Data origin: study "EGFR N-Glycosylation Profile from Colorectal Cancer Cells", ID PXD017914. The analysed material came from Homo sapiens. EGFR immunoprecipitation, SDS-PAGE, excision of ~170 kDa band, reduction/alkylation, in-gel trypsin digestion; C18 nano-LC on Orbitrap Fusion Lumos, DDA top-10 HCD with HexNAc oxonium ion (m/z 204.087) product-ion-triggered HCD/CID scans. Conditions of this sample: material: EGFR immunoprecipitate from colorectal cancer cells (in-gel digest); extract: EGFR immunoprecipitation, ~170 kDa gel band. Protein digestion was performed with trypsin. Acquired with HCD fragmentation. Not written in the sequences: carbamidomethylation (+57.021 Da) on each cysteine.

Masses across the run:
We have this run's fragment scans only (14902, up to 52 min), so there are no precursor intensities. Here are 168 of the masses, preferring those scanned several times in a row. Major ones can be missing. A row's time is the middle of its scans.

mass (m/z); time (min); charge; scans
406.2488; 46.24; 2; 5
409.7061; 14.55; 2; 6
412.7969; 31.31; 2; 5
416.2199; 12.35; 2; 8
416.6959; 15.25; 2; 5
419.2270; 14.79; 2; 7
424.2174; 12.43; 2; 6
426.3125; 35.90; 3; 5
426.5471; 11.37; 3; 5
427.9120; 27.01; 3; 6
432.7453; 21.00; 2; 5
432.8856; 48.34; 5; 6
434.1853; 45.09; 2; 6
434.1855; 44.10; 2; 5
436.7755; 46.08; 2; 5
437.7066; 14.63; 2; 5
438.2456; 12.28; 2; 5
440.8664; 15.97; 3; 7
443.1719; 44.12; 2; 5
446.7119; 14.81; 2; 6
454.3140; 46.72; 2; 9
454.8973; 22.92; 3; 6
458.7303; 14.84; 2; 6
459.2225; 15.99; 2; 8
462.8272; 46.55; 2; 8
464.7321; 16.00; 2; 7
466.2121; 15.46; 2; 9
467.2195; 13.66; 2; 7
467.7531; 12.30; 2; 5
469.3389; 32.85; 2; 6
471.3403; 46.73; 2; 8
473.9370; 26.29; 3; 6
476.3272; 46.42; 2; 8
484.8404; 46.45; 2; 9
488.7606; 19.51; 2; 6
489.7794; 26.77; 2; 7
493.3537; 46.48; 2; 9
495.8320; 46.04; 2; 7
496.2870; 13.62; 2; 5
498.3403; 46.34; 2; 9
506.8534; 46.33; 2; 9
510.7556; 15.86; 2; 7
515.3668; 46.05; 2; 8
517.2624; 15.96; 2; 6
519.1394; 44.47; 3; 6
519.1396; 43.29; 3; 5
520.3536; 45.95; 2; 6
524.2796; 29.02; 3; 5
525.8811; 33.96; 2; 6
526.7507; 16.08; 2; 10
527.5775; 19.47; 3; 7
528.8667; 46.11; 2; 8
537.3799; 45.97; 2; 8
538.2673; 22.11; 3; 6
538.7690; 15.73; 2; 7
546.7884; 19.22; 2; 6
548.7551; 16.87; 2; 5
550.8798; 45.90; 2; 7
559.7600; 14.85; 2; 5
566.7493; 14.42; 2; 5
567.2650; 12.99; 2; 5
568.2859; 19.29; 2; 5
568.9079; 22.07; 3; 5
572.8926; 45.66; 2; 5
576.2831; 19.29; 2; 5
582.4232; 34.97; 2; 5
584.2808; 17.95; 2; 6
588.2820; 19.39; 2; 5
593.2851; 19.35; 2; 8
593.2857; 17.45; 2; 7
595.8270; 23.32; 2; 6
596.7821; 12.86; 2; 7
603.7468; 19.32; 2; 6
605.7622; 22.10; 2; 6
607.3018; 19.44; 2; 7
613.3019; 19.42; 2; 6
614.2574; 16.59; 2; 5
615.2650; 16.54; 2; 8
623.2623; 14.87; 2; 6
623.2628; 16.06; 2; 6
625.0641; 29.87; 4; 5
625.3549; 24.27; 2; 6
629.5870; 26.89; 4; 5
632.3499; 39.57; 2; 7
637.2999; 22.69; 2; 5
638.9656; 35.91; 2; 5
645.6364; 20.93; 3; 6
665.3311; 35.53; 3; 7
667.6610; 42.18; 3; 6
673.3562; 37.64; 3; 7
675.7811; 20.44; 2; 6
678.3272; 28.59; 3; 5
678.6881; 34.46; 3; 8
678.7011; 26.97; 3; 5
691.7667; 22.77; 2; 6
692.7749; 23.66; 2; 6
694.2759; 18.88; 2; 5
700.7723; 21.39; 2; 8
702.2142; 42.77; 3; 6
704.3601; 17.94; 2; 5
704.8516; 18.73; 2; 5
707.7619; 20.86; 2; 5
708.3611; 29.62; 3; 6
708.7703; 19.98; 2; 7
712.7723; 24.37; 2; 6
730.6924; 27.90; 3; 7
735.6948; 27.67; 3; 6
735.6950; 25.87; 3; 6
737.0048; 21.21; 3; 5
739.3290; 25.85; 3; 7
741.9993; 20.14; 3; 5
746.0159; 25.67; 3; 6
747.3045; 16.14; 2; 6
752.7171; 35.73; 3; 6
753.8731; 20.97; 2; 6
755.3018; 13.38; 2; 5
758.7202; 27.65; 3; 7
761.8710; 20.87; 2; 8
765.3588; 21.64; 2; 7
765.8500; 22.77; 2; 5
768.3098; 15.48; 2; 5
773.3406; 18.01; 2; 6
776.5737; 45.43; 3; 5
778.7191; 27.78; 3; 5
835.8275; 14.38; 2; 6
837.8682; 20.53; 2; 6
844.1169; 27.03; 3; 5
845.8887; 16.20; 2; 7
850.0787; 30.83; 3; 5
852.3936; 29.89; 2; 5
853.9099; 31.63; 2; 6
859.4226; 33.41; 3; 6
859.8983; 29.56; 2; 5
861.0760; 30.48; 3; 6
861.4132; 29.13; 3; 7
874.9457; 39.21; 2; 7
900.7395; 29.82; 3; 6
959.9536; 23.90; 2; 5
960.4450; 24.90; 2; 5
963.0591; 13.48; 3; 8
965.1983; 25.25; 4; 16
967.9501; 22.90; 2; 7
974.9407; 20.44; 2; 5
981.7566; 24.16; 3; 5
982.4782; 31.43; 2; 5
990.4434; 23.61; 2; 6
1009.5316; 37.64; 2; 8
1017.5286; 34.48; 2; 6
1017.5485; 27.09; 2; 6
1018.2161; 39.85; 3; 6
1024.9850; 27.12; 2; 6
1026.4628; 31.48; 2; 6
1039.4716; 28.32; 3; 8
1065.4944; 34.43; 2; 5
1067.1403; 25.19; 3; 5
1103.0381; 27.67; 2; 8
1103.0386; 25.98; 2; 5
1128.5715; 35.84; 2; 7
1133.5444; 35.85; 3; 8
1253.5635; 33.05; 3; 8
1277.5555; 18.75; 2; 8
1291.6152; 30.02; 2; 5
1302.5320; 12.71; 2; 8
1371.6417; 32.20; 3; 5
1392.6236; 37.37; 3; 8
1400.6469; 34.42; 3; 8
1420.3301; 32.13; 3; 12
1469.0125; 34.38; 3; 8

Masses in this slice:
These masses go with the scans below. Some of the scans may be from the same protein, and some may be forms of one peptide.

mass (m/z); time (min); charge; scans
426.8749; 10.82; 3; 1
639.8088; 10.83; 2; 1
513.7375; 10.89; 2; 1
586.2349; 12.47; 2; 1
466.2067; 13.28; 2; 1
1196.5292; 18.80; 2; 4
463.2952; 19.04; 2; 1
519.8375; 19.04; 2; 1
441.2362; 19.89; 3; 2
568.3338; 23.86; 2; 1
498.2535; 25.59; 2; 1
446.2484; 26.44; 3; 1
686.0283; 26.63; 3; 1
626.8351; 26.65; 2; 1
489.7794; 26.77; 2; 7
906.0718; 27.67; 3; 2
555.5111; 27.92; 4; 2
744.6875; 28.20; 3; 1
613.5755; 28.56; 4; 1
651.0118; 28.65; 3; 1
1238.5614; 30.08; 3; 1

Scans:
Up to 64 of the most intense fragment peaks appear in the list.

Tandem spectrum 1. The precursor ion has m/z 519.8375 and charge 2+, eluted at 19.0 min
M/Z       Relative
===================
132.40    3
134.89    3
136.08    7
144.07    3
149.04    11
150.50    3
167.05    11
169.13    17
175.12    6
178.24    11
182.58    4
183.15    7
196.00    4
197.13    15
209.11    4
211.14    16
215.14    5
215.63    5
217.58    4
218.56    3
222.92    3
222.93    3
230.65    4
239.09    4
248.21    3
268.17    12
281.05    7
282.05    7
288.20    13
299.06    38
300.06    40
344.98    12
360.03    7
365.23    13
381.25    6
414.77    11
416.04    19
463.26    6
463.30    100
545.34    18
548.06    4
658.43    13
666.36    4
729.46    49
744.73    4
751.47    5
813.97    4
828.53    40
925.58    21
Putative peptide: IPVAIKELR (prob. 99%)
Assigned peaks: {"int. PV-CO": 169.13, "y1": 175.12, "a2": 183.15, "int. PV": 197.13, "b2": 211.14, "int. PVA": 268.17, "y2": 288.20, "y6++": 365.23, "b4": 381.25, "y7++": 414.77, "y8++": 463.30, "y4": 545.34, "y5": 658.43, "y6": 729.46, "b7": 751.47, "y7": 828.53, "y8": 925.58}

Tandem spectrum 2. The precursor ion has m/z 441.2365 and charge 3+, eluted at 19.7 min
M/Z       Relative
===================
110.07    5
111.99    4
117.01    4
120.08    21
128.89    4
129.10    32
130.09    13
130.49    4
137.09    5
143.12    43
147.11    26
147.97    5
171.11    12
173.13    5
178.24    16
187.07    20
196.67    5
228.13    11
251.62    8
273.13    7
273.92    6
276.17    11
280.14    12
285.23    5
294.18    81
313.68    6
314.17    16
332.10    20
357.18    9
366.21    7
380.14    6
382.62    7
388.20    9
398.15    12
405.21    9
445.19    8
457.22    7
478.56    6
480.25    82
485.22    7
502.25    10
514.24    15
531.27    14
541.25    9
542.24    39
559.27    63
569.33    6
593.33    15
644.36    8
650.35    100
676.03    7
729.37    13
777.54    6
Putative peptide: KVCNGIGIGEFK (prob. 99%)
Assigned peaks: {"imm(F)": 120.08, "y1-H2O": 129.10, "y1-NH3": 130.09, "int. GI-CO": 143.12, "y1": 147.11, "int. GI": 171.11, "int. GE": 187.07, "int. GIG": 228.13, "b4++": 251.62, "y2-H2O": 276.17, "b5++": 280.14, "y2": 294.18, "int. CNG": 332.10, "int. GIGE": 357.18, "b3": 388.20, "y3-H2O": 405.21, "int. CNGI": 445.19, "y4": 480.25, "b4-NH3": 485.22, "b4": 502.25, "a5": 531.27, "b5-H2O": 541.25, "b5-NH3": 542.24, "b5": 559.27, "y5": 593.33, "y6": 650.35, "b7": 729.37}

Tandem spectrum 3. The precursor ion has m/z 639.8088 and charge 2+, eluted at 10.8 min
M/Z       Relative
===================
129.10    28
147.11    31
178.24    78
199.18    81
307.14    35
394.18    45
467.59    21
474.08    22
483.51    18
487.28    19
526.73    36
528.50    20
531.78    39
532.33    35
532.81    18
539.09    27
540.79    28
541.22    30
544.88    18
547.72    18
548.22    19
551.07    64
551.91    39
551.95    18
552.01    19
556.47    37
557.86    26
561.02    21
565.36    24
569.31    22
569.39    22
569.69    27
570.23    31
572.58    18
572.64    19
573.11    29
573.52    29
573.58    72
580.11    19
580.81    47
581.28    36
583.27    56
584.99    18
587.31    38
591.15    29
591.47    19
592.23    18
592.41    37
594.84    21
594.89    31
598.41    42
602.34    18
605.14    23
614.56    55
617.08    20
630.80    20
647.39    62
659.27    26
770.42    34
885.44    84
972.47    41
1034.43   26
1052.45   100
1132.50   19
Putative peptide: IISNRGEN[Deamidated]SCK (prob. 98%)
Assigned peaks: {"y1-H2O": 129.10, "y1": 147.11, "a2": 199.18, "y2": 307.14, "y3": 394.18, "y9++": 526.73, "y10++": 583.27, "precursor-H2O++": 630.80, "b7": 770.42, "b8": 885.44, "b9": 972.47, "y9-H2O": 1034.43, "y9": 1052.45, "b10": 1132.50}

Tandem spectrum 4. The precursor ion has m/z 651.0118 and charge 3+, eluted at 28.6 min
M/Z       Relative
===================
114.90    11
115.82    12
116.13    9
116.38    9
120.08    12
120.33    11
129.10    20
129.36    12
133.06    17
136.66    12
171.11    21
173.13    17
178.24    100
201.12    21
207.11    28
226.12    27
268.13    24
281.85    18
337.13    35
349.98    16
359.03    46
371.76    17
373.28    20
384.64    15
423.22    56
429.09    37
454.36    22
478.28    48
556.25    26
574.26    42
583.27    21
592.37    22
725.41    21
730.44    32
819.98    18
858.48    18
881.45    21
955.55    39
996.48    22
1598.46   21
Putative peptide: SFTHTPPLDPQELDILK (prob. 90%)
Assigned peaks: {"imm(F)": 120.08, "y1-H2O": 129.10, "a2": 207.11, "y3": 373.28, "int. PPLD": 423.22, "y8++": 478.28, "b5-H2O": 556.25, "b5": 574.26, "int. PQELD": 583.27, "y6": 730.44, "b8": 881.45, "y8": 955.55, "b9": 996.48}

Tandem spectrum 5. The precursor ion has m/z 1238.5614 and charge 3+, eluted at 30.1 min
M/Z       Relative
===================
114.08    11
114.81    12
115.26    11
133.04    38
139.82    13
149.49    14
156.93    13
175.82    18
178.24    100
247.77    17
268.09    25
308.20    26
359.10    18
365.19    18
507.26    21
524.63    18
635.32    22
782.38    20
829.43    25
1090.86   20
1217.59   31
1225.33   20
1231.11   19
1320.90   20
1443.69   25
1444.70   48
Putative peptide: DTCPPLM[Oxidation]LYNPTTYQMDVNPEGKYSFGATCVK (prob. 30%); alternatively DTCPPLMLYNPTTYQM[Oxidation]DVNPEGKYSFGATCVK (prob. 25%)
Too few site-determining ions to place the modification firmly.
Assigned peaks, taking the likeliest candidate: {"imm(C(cam))": 133.04, "int. PPL": 308.20, "b3-H2O": 359.10, "y4": 507.26, "y6": 635.32, "y7": 782.38, "y11": 1217.59, "y13": 1443.69}

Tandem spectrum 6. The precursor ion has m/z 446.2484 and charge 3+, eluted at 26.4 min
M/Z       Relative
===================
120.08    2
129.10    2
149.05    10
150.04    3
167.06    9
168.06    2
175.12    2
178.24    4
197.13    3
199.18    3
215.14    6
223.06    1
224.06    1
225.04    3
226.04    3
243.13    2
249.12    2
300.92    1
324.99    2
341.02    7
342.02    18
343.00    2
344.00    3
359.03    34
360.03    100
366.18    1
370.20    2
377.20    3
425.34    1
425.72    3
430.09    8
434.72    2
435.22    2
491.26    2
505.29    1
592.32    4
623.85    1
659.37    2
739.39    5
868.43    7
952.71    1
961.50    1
Putative peptide: ELIIEFSKMAR (prob. 99%)
Assigned peaks: {"imm(F)": 120.08, "y1": 175.12, "a2": 215.14, "b2": 243.13, "y6++": 370.20, "y3": 377.20, "y7-H2O++": 425.72, "y7++": 434.72, "y7++ 13C": 435.22, "y8++": 491.26, "y4": 505.29, "y5": 592.32, "y6": 739.39, "y7": 868.43}

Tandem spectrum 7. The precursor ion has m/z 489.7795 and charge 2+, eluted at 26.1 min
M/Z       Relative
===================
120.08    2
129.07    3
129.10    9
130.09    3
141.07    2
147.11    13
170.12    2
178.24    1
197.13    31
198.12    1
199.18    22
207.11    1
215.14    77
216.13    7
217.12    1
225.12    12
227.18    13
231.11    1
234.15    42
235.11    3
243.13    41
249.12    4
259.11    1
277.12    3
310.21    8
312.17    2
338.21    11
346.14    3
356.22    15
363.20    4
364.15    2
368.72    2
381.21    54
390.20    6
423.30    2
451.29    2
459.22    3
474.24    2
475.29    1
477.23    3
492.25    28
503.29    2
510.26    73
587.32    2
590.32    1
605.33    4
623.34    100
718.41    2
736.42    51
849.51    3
Against scan 6, this peptide measures about 358.18 Da lighter. Shared peaks include scan 6's b2. Shifted by that mass, divided by the ion's charge: that scan's y4 to 147.11 (y1 here), y5 to 234.15 (y2 here), y6 to 381.21 (y3 here), y7 to 510.26 (y4 here), y8++ to 312.17 (y5++ here).
Putative peptide: ELIIEFSK (prob. 99%)
Assigned peaks: {"imm(F)": 120.08, "y1-H2O": 129.10, "y1-NH3": 130.09, "y1": 147.11, "int. LI-CO": 199.18, "int. FS-CO": 207.11, "a2": 215.14, "y2-H2O": 216.13, "y2-NH3": 217.12, "b2-H2O": 225.12, "int. LI": 227.18, "y2": 234.15, "int. FS": 235.11, "b2": 243.13, "int. EF-CO": 249.12, "int. EF-H2O": 259.11, "int. EF": 277.12, "y5++": 312.17, "b3-H2O": 338.21, "int. EFS-H2O": 346.14, "b3": 356.22, "y3-H2O": 363.20, "int. EFS": 364.15, "y6++": 368.72, "y3": 381.21, "int. IEF": 390.20, "b4-H2O": 451.29, "int. IEFS": 477.23, "y4-H2O": 492.25, "int. IIEF": 503.29, "y4": 510.26, "y5-H2O": 605.33, "y5": 623.34, "y6-H2O": 718.41, "y6": 736.42, "y7": 849.51}

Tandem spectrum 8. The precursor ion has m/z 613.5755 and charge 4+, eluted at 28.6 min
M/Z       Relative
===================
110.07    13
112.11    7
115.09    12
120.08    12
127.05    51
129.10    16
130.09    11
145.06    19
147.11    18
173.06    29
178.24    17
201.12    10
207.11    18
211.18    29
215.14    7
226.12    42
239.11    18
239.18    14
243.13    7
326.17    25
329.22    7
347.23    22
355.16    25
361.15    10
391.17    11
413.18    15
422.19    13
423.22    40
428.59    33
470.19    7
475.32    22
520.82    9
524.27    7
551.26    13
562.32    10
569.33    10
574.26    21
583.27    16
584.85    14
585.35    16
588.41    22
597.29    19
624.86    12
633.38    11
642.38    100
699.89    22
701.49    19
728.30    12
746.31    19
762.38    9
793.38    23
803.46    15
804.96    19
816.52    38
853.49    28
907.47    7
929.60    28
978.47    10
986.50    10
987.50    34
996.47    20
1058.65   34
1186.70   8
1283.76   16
Putative peptide: GDSFTHTPPLDPQELDILKTVK (prob. 99%)
Assigned peaks: {"imm(H)": 110.07, "imm(F)": 120.08, "y1-H2O": 129.10, "y1-NH3": 130.09, "a2": 145.06, "y1": 147.11, "b2": 173.06, "int. TV": 201.12, "int. EL-CO": 215.14, "int. PQ": 226.12, "int. TH": 239.11, "int. EL": 243.13, "int. PLD": 326.17, "y3-H2O": 329.22, "y3": 347.23, "int. PQE": 355.16, "b8-H2O++": 413.18, "b8++": 422.19, "int. PPLD": 423.22, "y11+++": 428.59, "int. DPQE": 470.19, "y4": 475.32, "y9-H2O++": 520.82, "y15+++": 569.33, "int. PQELD": 583.27, "y10-H2O++": 584.85, "y10-NH3++": 585.35, "y5": 588.41, "y11-H2O++": 633.38, "y11++": 642.38, "y12++": 699.89, "y6": 701.49, "b7-H2O": 728.30, "b7": 746.31, "y14++": 804.96, "y7": 816.52, "y15++": 853.49, "y8": 929.60, "y9": 1058.65, "y10": 1186.70, "y11": 1283.76}

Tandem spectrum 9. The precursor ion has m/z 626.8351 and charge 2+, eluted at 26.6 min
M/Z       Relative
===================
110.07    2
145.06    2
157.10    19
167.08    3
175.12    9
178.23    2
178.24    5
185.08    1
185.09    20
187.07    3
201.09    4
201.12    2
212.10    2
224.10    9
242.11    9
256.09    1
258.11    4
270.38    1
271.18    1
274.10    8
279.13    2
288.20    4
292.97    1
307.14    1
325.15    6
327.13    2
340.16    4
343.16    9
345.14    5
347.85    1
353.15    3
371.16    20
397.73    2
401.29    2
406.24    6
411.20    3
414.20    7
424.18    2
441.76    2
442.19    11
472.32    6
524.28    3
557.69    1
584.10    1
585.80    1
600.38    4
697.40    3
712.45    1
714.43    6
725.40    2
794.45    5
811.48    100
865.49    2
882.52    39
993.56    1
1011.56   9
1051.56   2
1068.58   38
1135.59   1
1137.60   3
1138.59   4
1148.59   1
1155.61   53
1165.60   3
Putative peptide: PSGEAPNQALLR (prob. 99%)
Assigned peaks: {"int. SG": 145.06, "a2": 157.10, "b2-H2O": 167.08, "y1": 175.12, "b2": 185.09, "int. GE": 187.07, "int. EA": 201.09, "int. PN": 212.10, "b3-H2O": 224.10, "b3": 242.11, "int. SGE-H2O": 256.09, "int. GEA": 258.11, "y2-NH3": 271.18, "int. SGE": 274.10, "y2": 288.20, "int. PNQ": 340.16, "a4": 343.16, "int. SGEA": 345.14, "b4-H2O": 353.15, "b4": 371.16, "y7-NH3++": 397.73, "y3": 401.29, "y7++": 406.24, "int. APNQ": 411.20, "a5": 414.20, "b5-H2O": 424.18, "y8++": 441.76, "b5": 442.19, "y4": 472.32, "int. PNQAL": 524.28, "y5": 600.38, "y6-NH3": 697.40, "y6": 714.43, "y7-NH3": 794.45, "y7": 811.48, "y8-NH3": 865.49, "y8": 882.52, "y9-H2O": 993.56, "y9": 1011.56, "y10-NH3": 1051.56, "y10": 1068.58, "y11-H2O": 1137.60, "y11-NH3": 1138.59, "y11": 1155.61}

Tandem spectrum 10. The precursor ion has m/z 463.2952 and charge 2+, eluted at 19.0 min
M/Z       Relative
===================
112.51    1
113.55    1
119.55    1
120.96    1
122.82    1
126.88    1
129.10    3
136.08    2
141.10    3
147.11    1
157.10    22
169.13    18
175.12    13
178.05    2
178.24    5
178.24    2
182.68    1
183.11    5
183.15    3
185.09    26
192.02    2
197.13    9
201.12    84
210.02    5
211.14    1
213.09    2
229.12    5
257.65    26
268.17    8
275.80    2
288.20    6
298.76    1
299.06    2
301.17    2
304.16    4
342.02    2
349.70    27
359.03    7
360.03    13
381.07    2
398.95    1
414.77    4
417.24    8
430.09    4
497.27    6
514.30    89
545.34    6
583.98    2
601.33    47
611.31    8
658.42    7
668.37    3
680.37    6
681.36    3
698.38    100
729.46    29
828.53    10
Against scan 1, the neutral mass is about 113.08 Da lighter. Shared peaks include scan 1's y1, y2, y4, y5, y6, y7 and y7++. Moved by the same mass: that scan's b4 to 268.17 (b3 here).
Putative peptide: PVAIKELR (prob. 99%)
Assigned peaks: {"a2": 169.13, "y1": 175.12, "b2": 197.13, "b3": 268.17, "y2": 288.20, "y7++": 414.77, "y3": 417.24, "y4": 545.34, "y5": 658.42, "y6": 729.46, "y7": 828.53}

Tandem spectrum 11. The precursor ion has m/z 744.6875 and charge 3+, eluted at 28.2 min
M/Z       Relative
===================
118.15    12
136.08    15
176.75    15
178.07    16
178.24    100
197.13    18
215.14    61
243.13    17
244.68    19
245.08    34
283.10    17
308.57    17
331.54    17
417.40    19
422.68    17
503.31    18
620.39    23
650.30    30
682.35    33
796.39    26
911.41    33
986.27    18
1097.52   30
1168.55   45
Putative peptide: EILDEAYVMASVDNPHVCR[Methyl] (prob. 35%)
Assigned peaks: {"imm(Y)": 136.08, "a2": 215.14, "b2": 243.13, "int. DE": 245.08, "y11++": 650.30, "y5": 682.35, "y6": 796.39, "y7": 911.41, "y9": 1097.52, "y10": 1168.55}

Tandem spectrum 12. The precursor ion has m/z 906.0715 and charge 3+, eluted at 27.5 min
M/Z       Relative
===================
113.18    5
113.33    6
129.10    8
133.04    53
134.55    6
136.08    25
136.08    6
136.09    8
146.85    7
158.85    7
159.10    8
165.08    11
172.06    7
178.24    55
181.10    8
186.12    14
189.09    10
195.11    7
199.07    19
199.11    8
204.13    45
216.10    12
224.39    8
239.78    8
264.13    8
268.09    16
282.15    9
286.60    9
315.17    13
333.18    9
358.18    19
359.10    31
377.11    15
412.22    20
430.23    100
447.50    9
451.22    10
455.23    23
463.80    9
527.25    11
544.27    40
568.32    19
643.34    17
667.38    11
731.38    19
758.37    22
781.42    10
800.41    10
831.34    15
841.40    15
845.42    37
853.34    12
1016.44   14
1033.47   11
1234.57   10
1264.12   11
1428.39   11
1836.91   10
Putative peptide: DTCPPLM[Oxidation]LYNPTTYQM[Oxidation]DVNPEGK (prob. 90%)
Assigned peaks: {"y1-H2O": 129.10, "imm(C(cam))": 133.04, "imm(Y)": 136.08, "int. PT-H2O": 181.10, "y2-H2O": 186.12, "a2": 189.09, "int. PP": 195.11, "b2-H2O": 199.07, "int. PT": 199.11, "y2": 204.13, "y3-H2O": 315.17, "y3": 333.18, "int. PLM[Oxidation]": 358.18, "b3-H2O": 359.10, "b3": 377.11, "y4-H2O": 412.22, "y4": 430.23, "int. PPLM[Oxidation]": 455.23, "y5-NH3": 527.25, "y5": 544.27, "int. PPLM[Oxidation]L": 568.32, "y6": 643.34, "int. PPLM[Oxidation]LY": 731.38, "y7": 758.37, "b7": 831.34, "y9-NH3": 1016.44, "y9": 1033.47}

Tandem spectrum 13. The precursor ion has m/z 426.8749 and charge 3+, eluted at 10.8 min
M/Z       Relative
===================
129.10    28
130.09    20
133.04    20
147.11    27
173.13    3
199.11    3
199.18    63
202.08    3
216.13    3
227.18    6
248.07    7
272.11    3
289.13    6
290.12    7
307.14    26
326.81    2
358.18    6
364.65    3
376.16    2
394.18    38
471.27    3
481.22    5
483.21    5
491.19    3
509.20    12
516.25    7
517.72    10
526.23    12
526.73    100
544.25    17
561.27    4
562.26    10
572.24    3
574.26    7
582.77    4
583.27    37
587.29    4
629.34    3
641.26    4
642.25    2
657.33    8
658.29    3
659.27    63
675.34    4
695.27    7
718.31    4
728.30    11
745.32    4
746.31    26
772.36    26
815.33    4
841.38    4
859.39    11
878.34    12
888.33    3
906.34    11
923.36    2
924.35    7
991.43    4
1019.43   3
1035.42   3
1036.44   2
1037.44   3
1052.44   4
The same neutral mass as scan 3, at another charge and at about the same time. Recurring here: scan 3's y1, y2, y3, y9, y9++ and y10++.
Putative peptide: IISNRGEN[Deamidated]SCK (prob. 99%)
Assigned peaks: {"y1-H2O": 129.10, "y1-NH3": 130.09, "imm(C(cam))": 133.04, "y1": 147.11, "a2": 199.18, "int. SN": 202.08, "b2": 227.18, "int. SC": 248.07, "y2-H2O": 289.13, "y2-NH3": 290.12, "y2": 307.14, "int. SNR": 358.18, "y3-H2O": 376.16, "y3": 394.18, "int. ISNR": 471.27, "y8++": 483.21, "y4-H2O": 491.19, "y4": 509.20, "y9-H2O++": 517.72, "y9++": 526.73, "y10-H2O++": 574.26, "y10++": 583.27, "y6": 695.27, "y9-NH3": 1035.42, "y9": 1052.44}

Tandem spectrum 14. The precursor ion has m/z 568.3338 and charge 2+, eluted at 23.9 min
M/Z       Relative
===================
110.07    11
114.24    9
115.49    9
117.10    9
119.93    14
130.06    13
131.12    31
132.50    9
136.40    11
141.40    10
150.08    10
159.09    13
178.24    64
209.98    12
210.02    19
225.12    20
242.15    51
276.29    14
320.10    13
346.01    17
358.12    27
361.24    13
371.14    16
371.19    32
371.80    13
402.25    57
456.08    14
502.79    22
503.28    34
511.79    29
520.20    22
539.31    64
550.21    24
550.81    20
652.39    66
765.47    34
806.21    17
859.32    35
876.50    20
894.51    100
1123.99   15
Putative peptide: LQEILHGAVR (prob. 99%)
Assigned peaks: {"imm(H)": 110.07, "b2-NH3": 225.12, "b2": 242.15, "b3": 371.19, "y4": 402.25, "y9-H2O++": 502.79, "y9-NH3++": 503.28, "y9++": 511.79, "y5": 539.31, "y6": 652.39, "y7": 765.47, "y8-H2O": 876.50, "y8": 894.51}

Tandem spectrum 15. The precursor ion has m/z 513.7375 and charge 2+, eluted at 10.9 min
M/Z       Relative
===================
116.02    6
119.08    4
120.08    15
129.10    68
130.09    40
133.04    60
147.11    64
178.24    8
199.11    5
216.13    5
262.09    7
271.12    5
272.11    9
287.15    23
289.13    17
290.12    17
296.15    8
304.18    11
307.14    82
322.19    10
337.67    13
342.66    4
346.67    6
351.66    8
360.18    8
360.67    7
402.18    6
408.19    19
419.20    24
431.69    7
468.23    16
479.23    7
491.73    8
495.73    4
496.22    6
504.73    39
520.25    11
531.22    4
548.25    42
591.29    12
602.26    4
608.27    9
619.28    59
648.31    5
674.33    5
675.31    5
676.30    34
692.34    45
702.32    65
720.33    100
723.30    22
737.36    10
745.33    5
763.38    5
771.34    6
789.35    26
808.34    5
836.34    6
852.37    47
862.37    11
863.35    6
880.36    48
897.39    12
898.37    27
Putative peptide: FRDEATCK (prob. 99%)
Assigned peaks: {"imm(F)": 120.08, "y1-H2O": 129.10, "y1-NH3": 130.09, "imm(C(cam))": 133.04, "y1": 147.11, "int. TC": 262.09, "b2-NH3": 287.15, "y2-H2O": 289.13, "y2-NH3": 290.12, "b2": 304.18, "y2": 307.14, "b6-H2O++": 351.66, "b6++": 360.67, "b3-NH3": 402.18, "y3": 408.19, "b3": 419.20, "y4": 479.23, "precursor-H2O++": 504.73, "a4": 520.25, "b4-NH3": 531.22, "b4": 548.25, "a5": 591.29, "b5-NH3": 602.26, "y5": 608.27, "b5": 619.28, "a6": 692.34, "b6-H2O": 702.32, "b6": 720.33, "y6": 723.30, "a7": 852.37, "b7": 880.36}

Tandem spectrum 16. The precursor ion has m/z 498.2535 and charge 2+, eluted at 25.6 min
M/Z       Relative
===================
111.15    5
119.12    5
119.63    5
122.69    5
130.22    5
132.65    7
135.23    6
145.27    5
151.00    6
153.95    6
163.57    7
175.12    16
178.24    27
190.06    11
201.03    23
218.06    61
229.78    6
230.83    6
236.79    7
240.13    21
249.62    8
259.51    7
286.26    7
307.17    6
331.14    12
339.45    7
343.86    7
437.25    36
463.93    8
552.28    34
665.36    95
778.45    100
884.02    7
Putative peptide: GCLLDYVR (prob. 99%)
Assigned peaks: {"y1": 175.12, "a2": 190.06, "b2": 218.06, "b3": 331.14, "y3": 437.25, "y4": 552.28, "y5": 665.36, "y6": 778.45}

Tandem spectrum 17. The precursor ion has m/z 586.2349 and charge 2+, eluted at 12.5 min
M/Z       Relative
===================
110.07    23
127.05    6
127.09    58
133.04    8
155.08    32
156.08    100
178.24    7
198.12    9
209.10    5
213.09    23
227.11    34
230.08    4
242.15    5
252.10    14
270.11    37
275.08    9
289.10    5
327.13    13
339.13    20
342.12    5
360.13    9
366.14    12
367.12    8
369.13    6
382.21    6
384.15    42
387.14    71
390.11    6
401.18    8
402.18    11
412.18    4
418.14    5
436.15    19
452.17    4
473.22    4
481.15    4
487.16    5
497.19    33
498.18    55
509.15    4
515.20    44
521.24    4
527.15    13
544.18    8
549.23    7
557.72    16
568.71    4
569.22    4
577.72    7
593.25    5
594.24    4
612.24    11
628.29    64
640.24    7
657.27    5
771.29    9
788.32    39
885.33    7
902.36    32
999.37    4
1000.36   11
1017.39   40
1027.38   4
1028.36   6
Putative peptide: GPDNCIQCAH (prob. 99%)
Assigned peaks: {"imm(H)": 110.07, "a2": 127.09, "imm(C(cam))": 133.04, "b2": 155.08, "y1": 156.08, "y2-H2O": 209.10, "int. PD": 213.09, "y2": 227.11, "int. DN": 230.08, "int. IQ": 242.15, "b3-H2O": 252.10, "b3": 270.11, "int. NC": 275.08, "int. QC": 289.10, "int. PDN": 327.13, "int. QCA": 360.13, "b4-H2O": 366.14, "b4-NH3": 367.12, "y3-H2O": 369.13, "b4": 384.15, "y3": 387.14, "int. DNC": 390.11, "int. CIQ": 402.18, "int. IQCA": 473.22, "int. PDNC": 487.16, "y4-H2O": 497.19, "y4-NH3": 498.18, "y4": 515.20, "b5-NH3": 527.15, "b5": 544.18, "y9++": 557.72, "precursor-NH3++": 577.72, "y5": 628.29, "b6-NH3": 640.24, "b6": 657.27, "y6-NH3": 771.29, "y6": 788.32, "y7-NH3": 885.33, "y7": 902.36, "b9-NH3": 999.37, "y8-NH3": 1000.36, "y8": 1017.39}

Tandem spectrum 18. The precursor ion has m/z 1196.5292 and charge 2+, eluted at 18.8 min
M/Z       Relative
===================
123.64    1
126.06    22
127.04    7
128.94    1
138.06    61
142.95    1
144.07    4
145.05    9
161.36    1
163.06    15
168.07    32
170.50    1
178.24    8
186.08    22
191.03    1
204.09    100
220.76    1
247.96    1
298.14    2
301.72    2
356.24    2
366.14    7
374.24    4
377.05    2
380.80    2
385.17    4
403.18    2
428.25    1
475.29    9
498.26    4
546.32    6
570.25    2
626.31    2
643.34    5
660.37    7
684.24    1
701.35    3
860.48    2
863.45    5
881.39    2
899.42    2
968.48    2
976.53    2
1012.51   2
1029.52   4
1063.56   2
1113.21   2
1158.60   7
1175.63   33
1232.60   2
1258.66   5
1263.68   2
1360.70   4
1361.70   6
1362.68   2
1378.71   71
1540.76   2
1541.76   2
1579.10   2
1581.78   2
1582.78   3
Putative peptide: DSLSIN[Glycan:HexNAc2Hex5]ATNIK (prob. 90%)
Assigned peaks: {"HexNAc fragment oxonium": 138.06, "HexNAc fragment oxonium": 144.07, "HexNAc-2H2O oxonium": 168.07, "HexNAc-H2O oxonium": 186.08, "HexNAc oxonium": 204.09, "b3-H2O": 298.14, "HexHexNAc oxonium": 366.14, "y3": 374.24, "b4-H2O": 385.17, "b4": 403.18, "int. LSIN": 428.25, "y4": 475.29, "b5-H2O": 498.26, "y5": 546.32, "y6-NH3": 643.34, "y6": 660.37, "b7": 701.35, "y8": 860.48, "b9-NH3": 899.42, "b10-NH3": 1012.51, "b10": 1029.52, "Y0": 1175.63, "Y1": 1378.71, "Y2": 1581.78, "Y2 13C": 1582.78}

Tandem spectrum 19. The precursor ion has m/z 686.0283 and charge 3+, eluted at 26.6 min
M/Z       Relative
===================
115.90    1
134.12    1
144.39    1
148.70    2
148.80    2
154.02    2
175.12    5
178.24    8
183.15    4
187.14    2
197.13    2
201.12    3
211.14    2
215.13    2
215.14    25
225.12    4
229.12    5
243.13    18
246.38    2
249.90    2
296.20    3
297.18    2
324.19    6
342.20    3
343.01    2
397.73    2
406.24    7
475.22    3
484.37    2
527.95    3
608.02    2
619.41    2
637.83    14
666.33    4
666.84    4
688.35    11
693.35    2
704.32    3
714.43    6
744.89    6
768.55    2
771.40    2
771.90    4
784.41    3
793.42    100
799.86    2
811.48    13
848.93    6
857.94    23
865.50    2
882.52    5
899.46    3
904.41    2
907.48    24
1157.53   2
Compared with scan 9, the neutral mass is about 803.41 Da heavier. The peaks in common include that scan's y1, y6, y7, y7++ and y8.
Putative peptide: ELVEPLTPSGEAPNQALLR, carrying a sodium ion in place of a proton (+21.982 Da) at an undetermined site (prob. 90%)
Assigned peaks: {"y1": 175.12, "int. PL-CO": 183.15, "int. VE-CO": 201.12, "int. PL": 211.14, "a2": 215.14, "b2-H2O": 225.12, "int. VE": 229.12, "b2": 243.13, "b3-H2O": 324.19, "b3": 342.20, "y7-NH3++": 397.73, "y7++": 406.24, "y12++": 637.83, "y13++": 688.35, "y6": 714.43, "y14++": 744.89, "y15-H2O++": 784.41, "y15++": 793.42, "y7": 811.48, "y16-H2O++": 848.93, "y16++": 857.94, "y8": 882.52, "y17++": 907.48}

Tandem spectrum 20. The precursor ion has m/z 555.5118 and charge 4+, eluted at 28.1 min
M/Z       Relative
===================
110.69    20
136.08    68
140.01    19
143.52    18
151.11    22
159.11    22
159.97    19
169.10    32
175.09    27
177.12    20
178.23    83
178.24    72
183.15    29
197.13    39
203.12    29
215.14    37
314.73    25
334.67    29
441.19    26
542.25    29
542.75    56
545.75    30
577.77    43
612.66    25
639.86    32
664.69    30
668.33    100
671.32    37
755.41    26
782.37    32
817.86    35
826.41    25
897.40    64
Putative peptide: EILDEAYVMASVDNPHVCR as its M+1 isotope (prob. 90%)
Assigned peaks: {"imm(Y)": 136.08, "a2": 215.14, "y5++": 334.67, "y9++": 542.25, "y9++ 13C": 542.75, "y10++": 577.77, "y5": 668.33, "b6": 671.32, "y6": 782.37, "y7": 897.40}

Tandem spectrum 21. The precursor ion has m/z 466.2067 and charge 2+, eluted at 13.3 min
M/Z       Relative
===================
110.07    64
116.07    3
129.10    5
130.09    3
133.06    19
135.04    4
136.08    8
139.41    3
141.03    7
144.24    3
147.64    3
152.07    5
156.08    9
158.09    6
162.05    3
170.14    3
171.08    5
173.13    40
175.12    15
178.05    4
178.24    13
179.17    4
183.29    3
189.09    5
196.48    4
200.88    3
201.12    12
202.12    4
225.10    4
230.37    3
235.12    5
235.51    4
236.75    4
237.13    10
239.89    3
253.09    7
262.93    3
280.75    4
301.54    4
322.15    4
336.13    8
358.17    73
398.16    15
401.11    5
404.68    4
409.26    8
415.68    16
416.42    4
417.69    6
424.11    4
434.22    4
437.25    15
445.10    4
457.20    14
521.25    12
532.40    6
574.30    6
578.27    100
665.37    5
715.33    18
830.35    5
Putative peptide: TDHGSCVR (prob. 99%)
Assigned peaks: {"imm(H)": 110.07, "y1-NH3": 158.09, "y1": 175.12, "a2": 189.09, "int. DH-CO": 225.10, "int. DH": 253.09, "b3-H2O": 336.13, "y6++": 358.17, "y7++": 415.68, "y3": 434.22, "precursor-H2O++": 457.20, "y4": 521.25, "y5": 578.27, "y6": 715.33}

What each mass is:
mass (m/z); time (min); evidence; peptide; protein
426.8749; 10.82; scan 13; IISNRGEN[Deamidated]SCK; EGFR
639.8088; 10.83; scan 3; IISNRGEN[Deamidated]SCK; EGFR
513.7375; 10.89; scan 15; FRDEATCK; EGFR
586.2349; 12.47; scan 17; GPDNCIQCAH; EGFR
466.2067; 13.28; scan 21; TDHGSCVR; EGFR
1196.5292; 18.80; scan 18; DSLSIN[Glycan:HexNAc2Hex5]ATNIK; EGFR
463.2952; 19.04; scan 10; PVAIKELR; EGFR
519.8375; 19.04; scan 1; IPVAIKELR; EGFR
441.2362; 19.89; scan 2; KVCNGIGIGEFK; EGFR
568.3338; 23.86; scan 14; LQEILHGAVR; EGFR
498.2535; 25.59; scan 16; GCLLDYVR; EGFR
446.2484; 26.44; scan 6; ELIIEFSKMAR; EGFR
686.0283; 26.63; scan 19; ELVEPLTPSGEAPNQALLR plus a sodium ion in place of a proton (+21.982 Da), site not determined; EGFR
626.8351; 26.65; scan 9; PSGEAPNQALLR; EGFR
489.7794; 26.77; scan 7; ELIIEFSK; EGFR
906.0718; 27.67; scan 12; DTCPPLM[Oxidation]LYNPTTYQM[Oxidation]DVNPEGK; EGFR
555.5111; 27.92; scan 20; EILDEAYVMASVDNPHVCR as its M+1 isotope; EGFR
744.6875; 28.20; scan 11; EILDEAYVMASVDNPHVCR[Methyl] (only a guess); EGFR, if the peptide is right
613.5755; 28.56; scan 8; GDSFTHTPPLDPQELDILKTVK; EGFR
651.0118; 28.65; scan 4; SFTHTPPLDPQELDILK; EGFR
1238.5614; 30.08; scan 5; DTCPPLM[Oxidation]LYNPTTYQMDVNPEGKYSFGATCVK (only a guess); EGFR, if the peptide is right

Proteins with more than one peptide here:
- Scans 1, 2, 3, 4, 6, 7, 8, 9, 10, 12, 13, 14, 15, 16, 17, 18, 19, 20 and 21: 18 peptides of Epidermal growth factor receptor (EGFR, P00533). These scans cover residues 140-149, 254-284, 302-309, 335-357, 378-399, 490-500, 575-584, 687-705, 740-748, 758-776, 796-803 and 963-973 of its 1210 residues. Scans 5 and 11 may belong here too.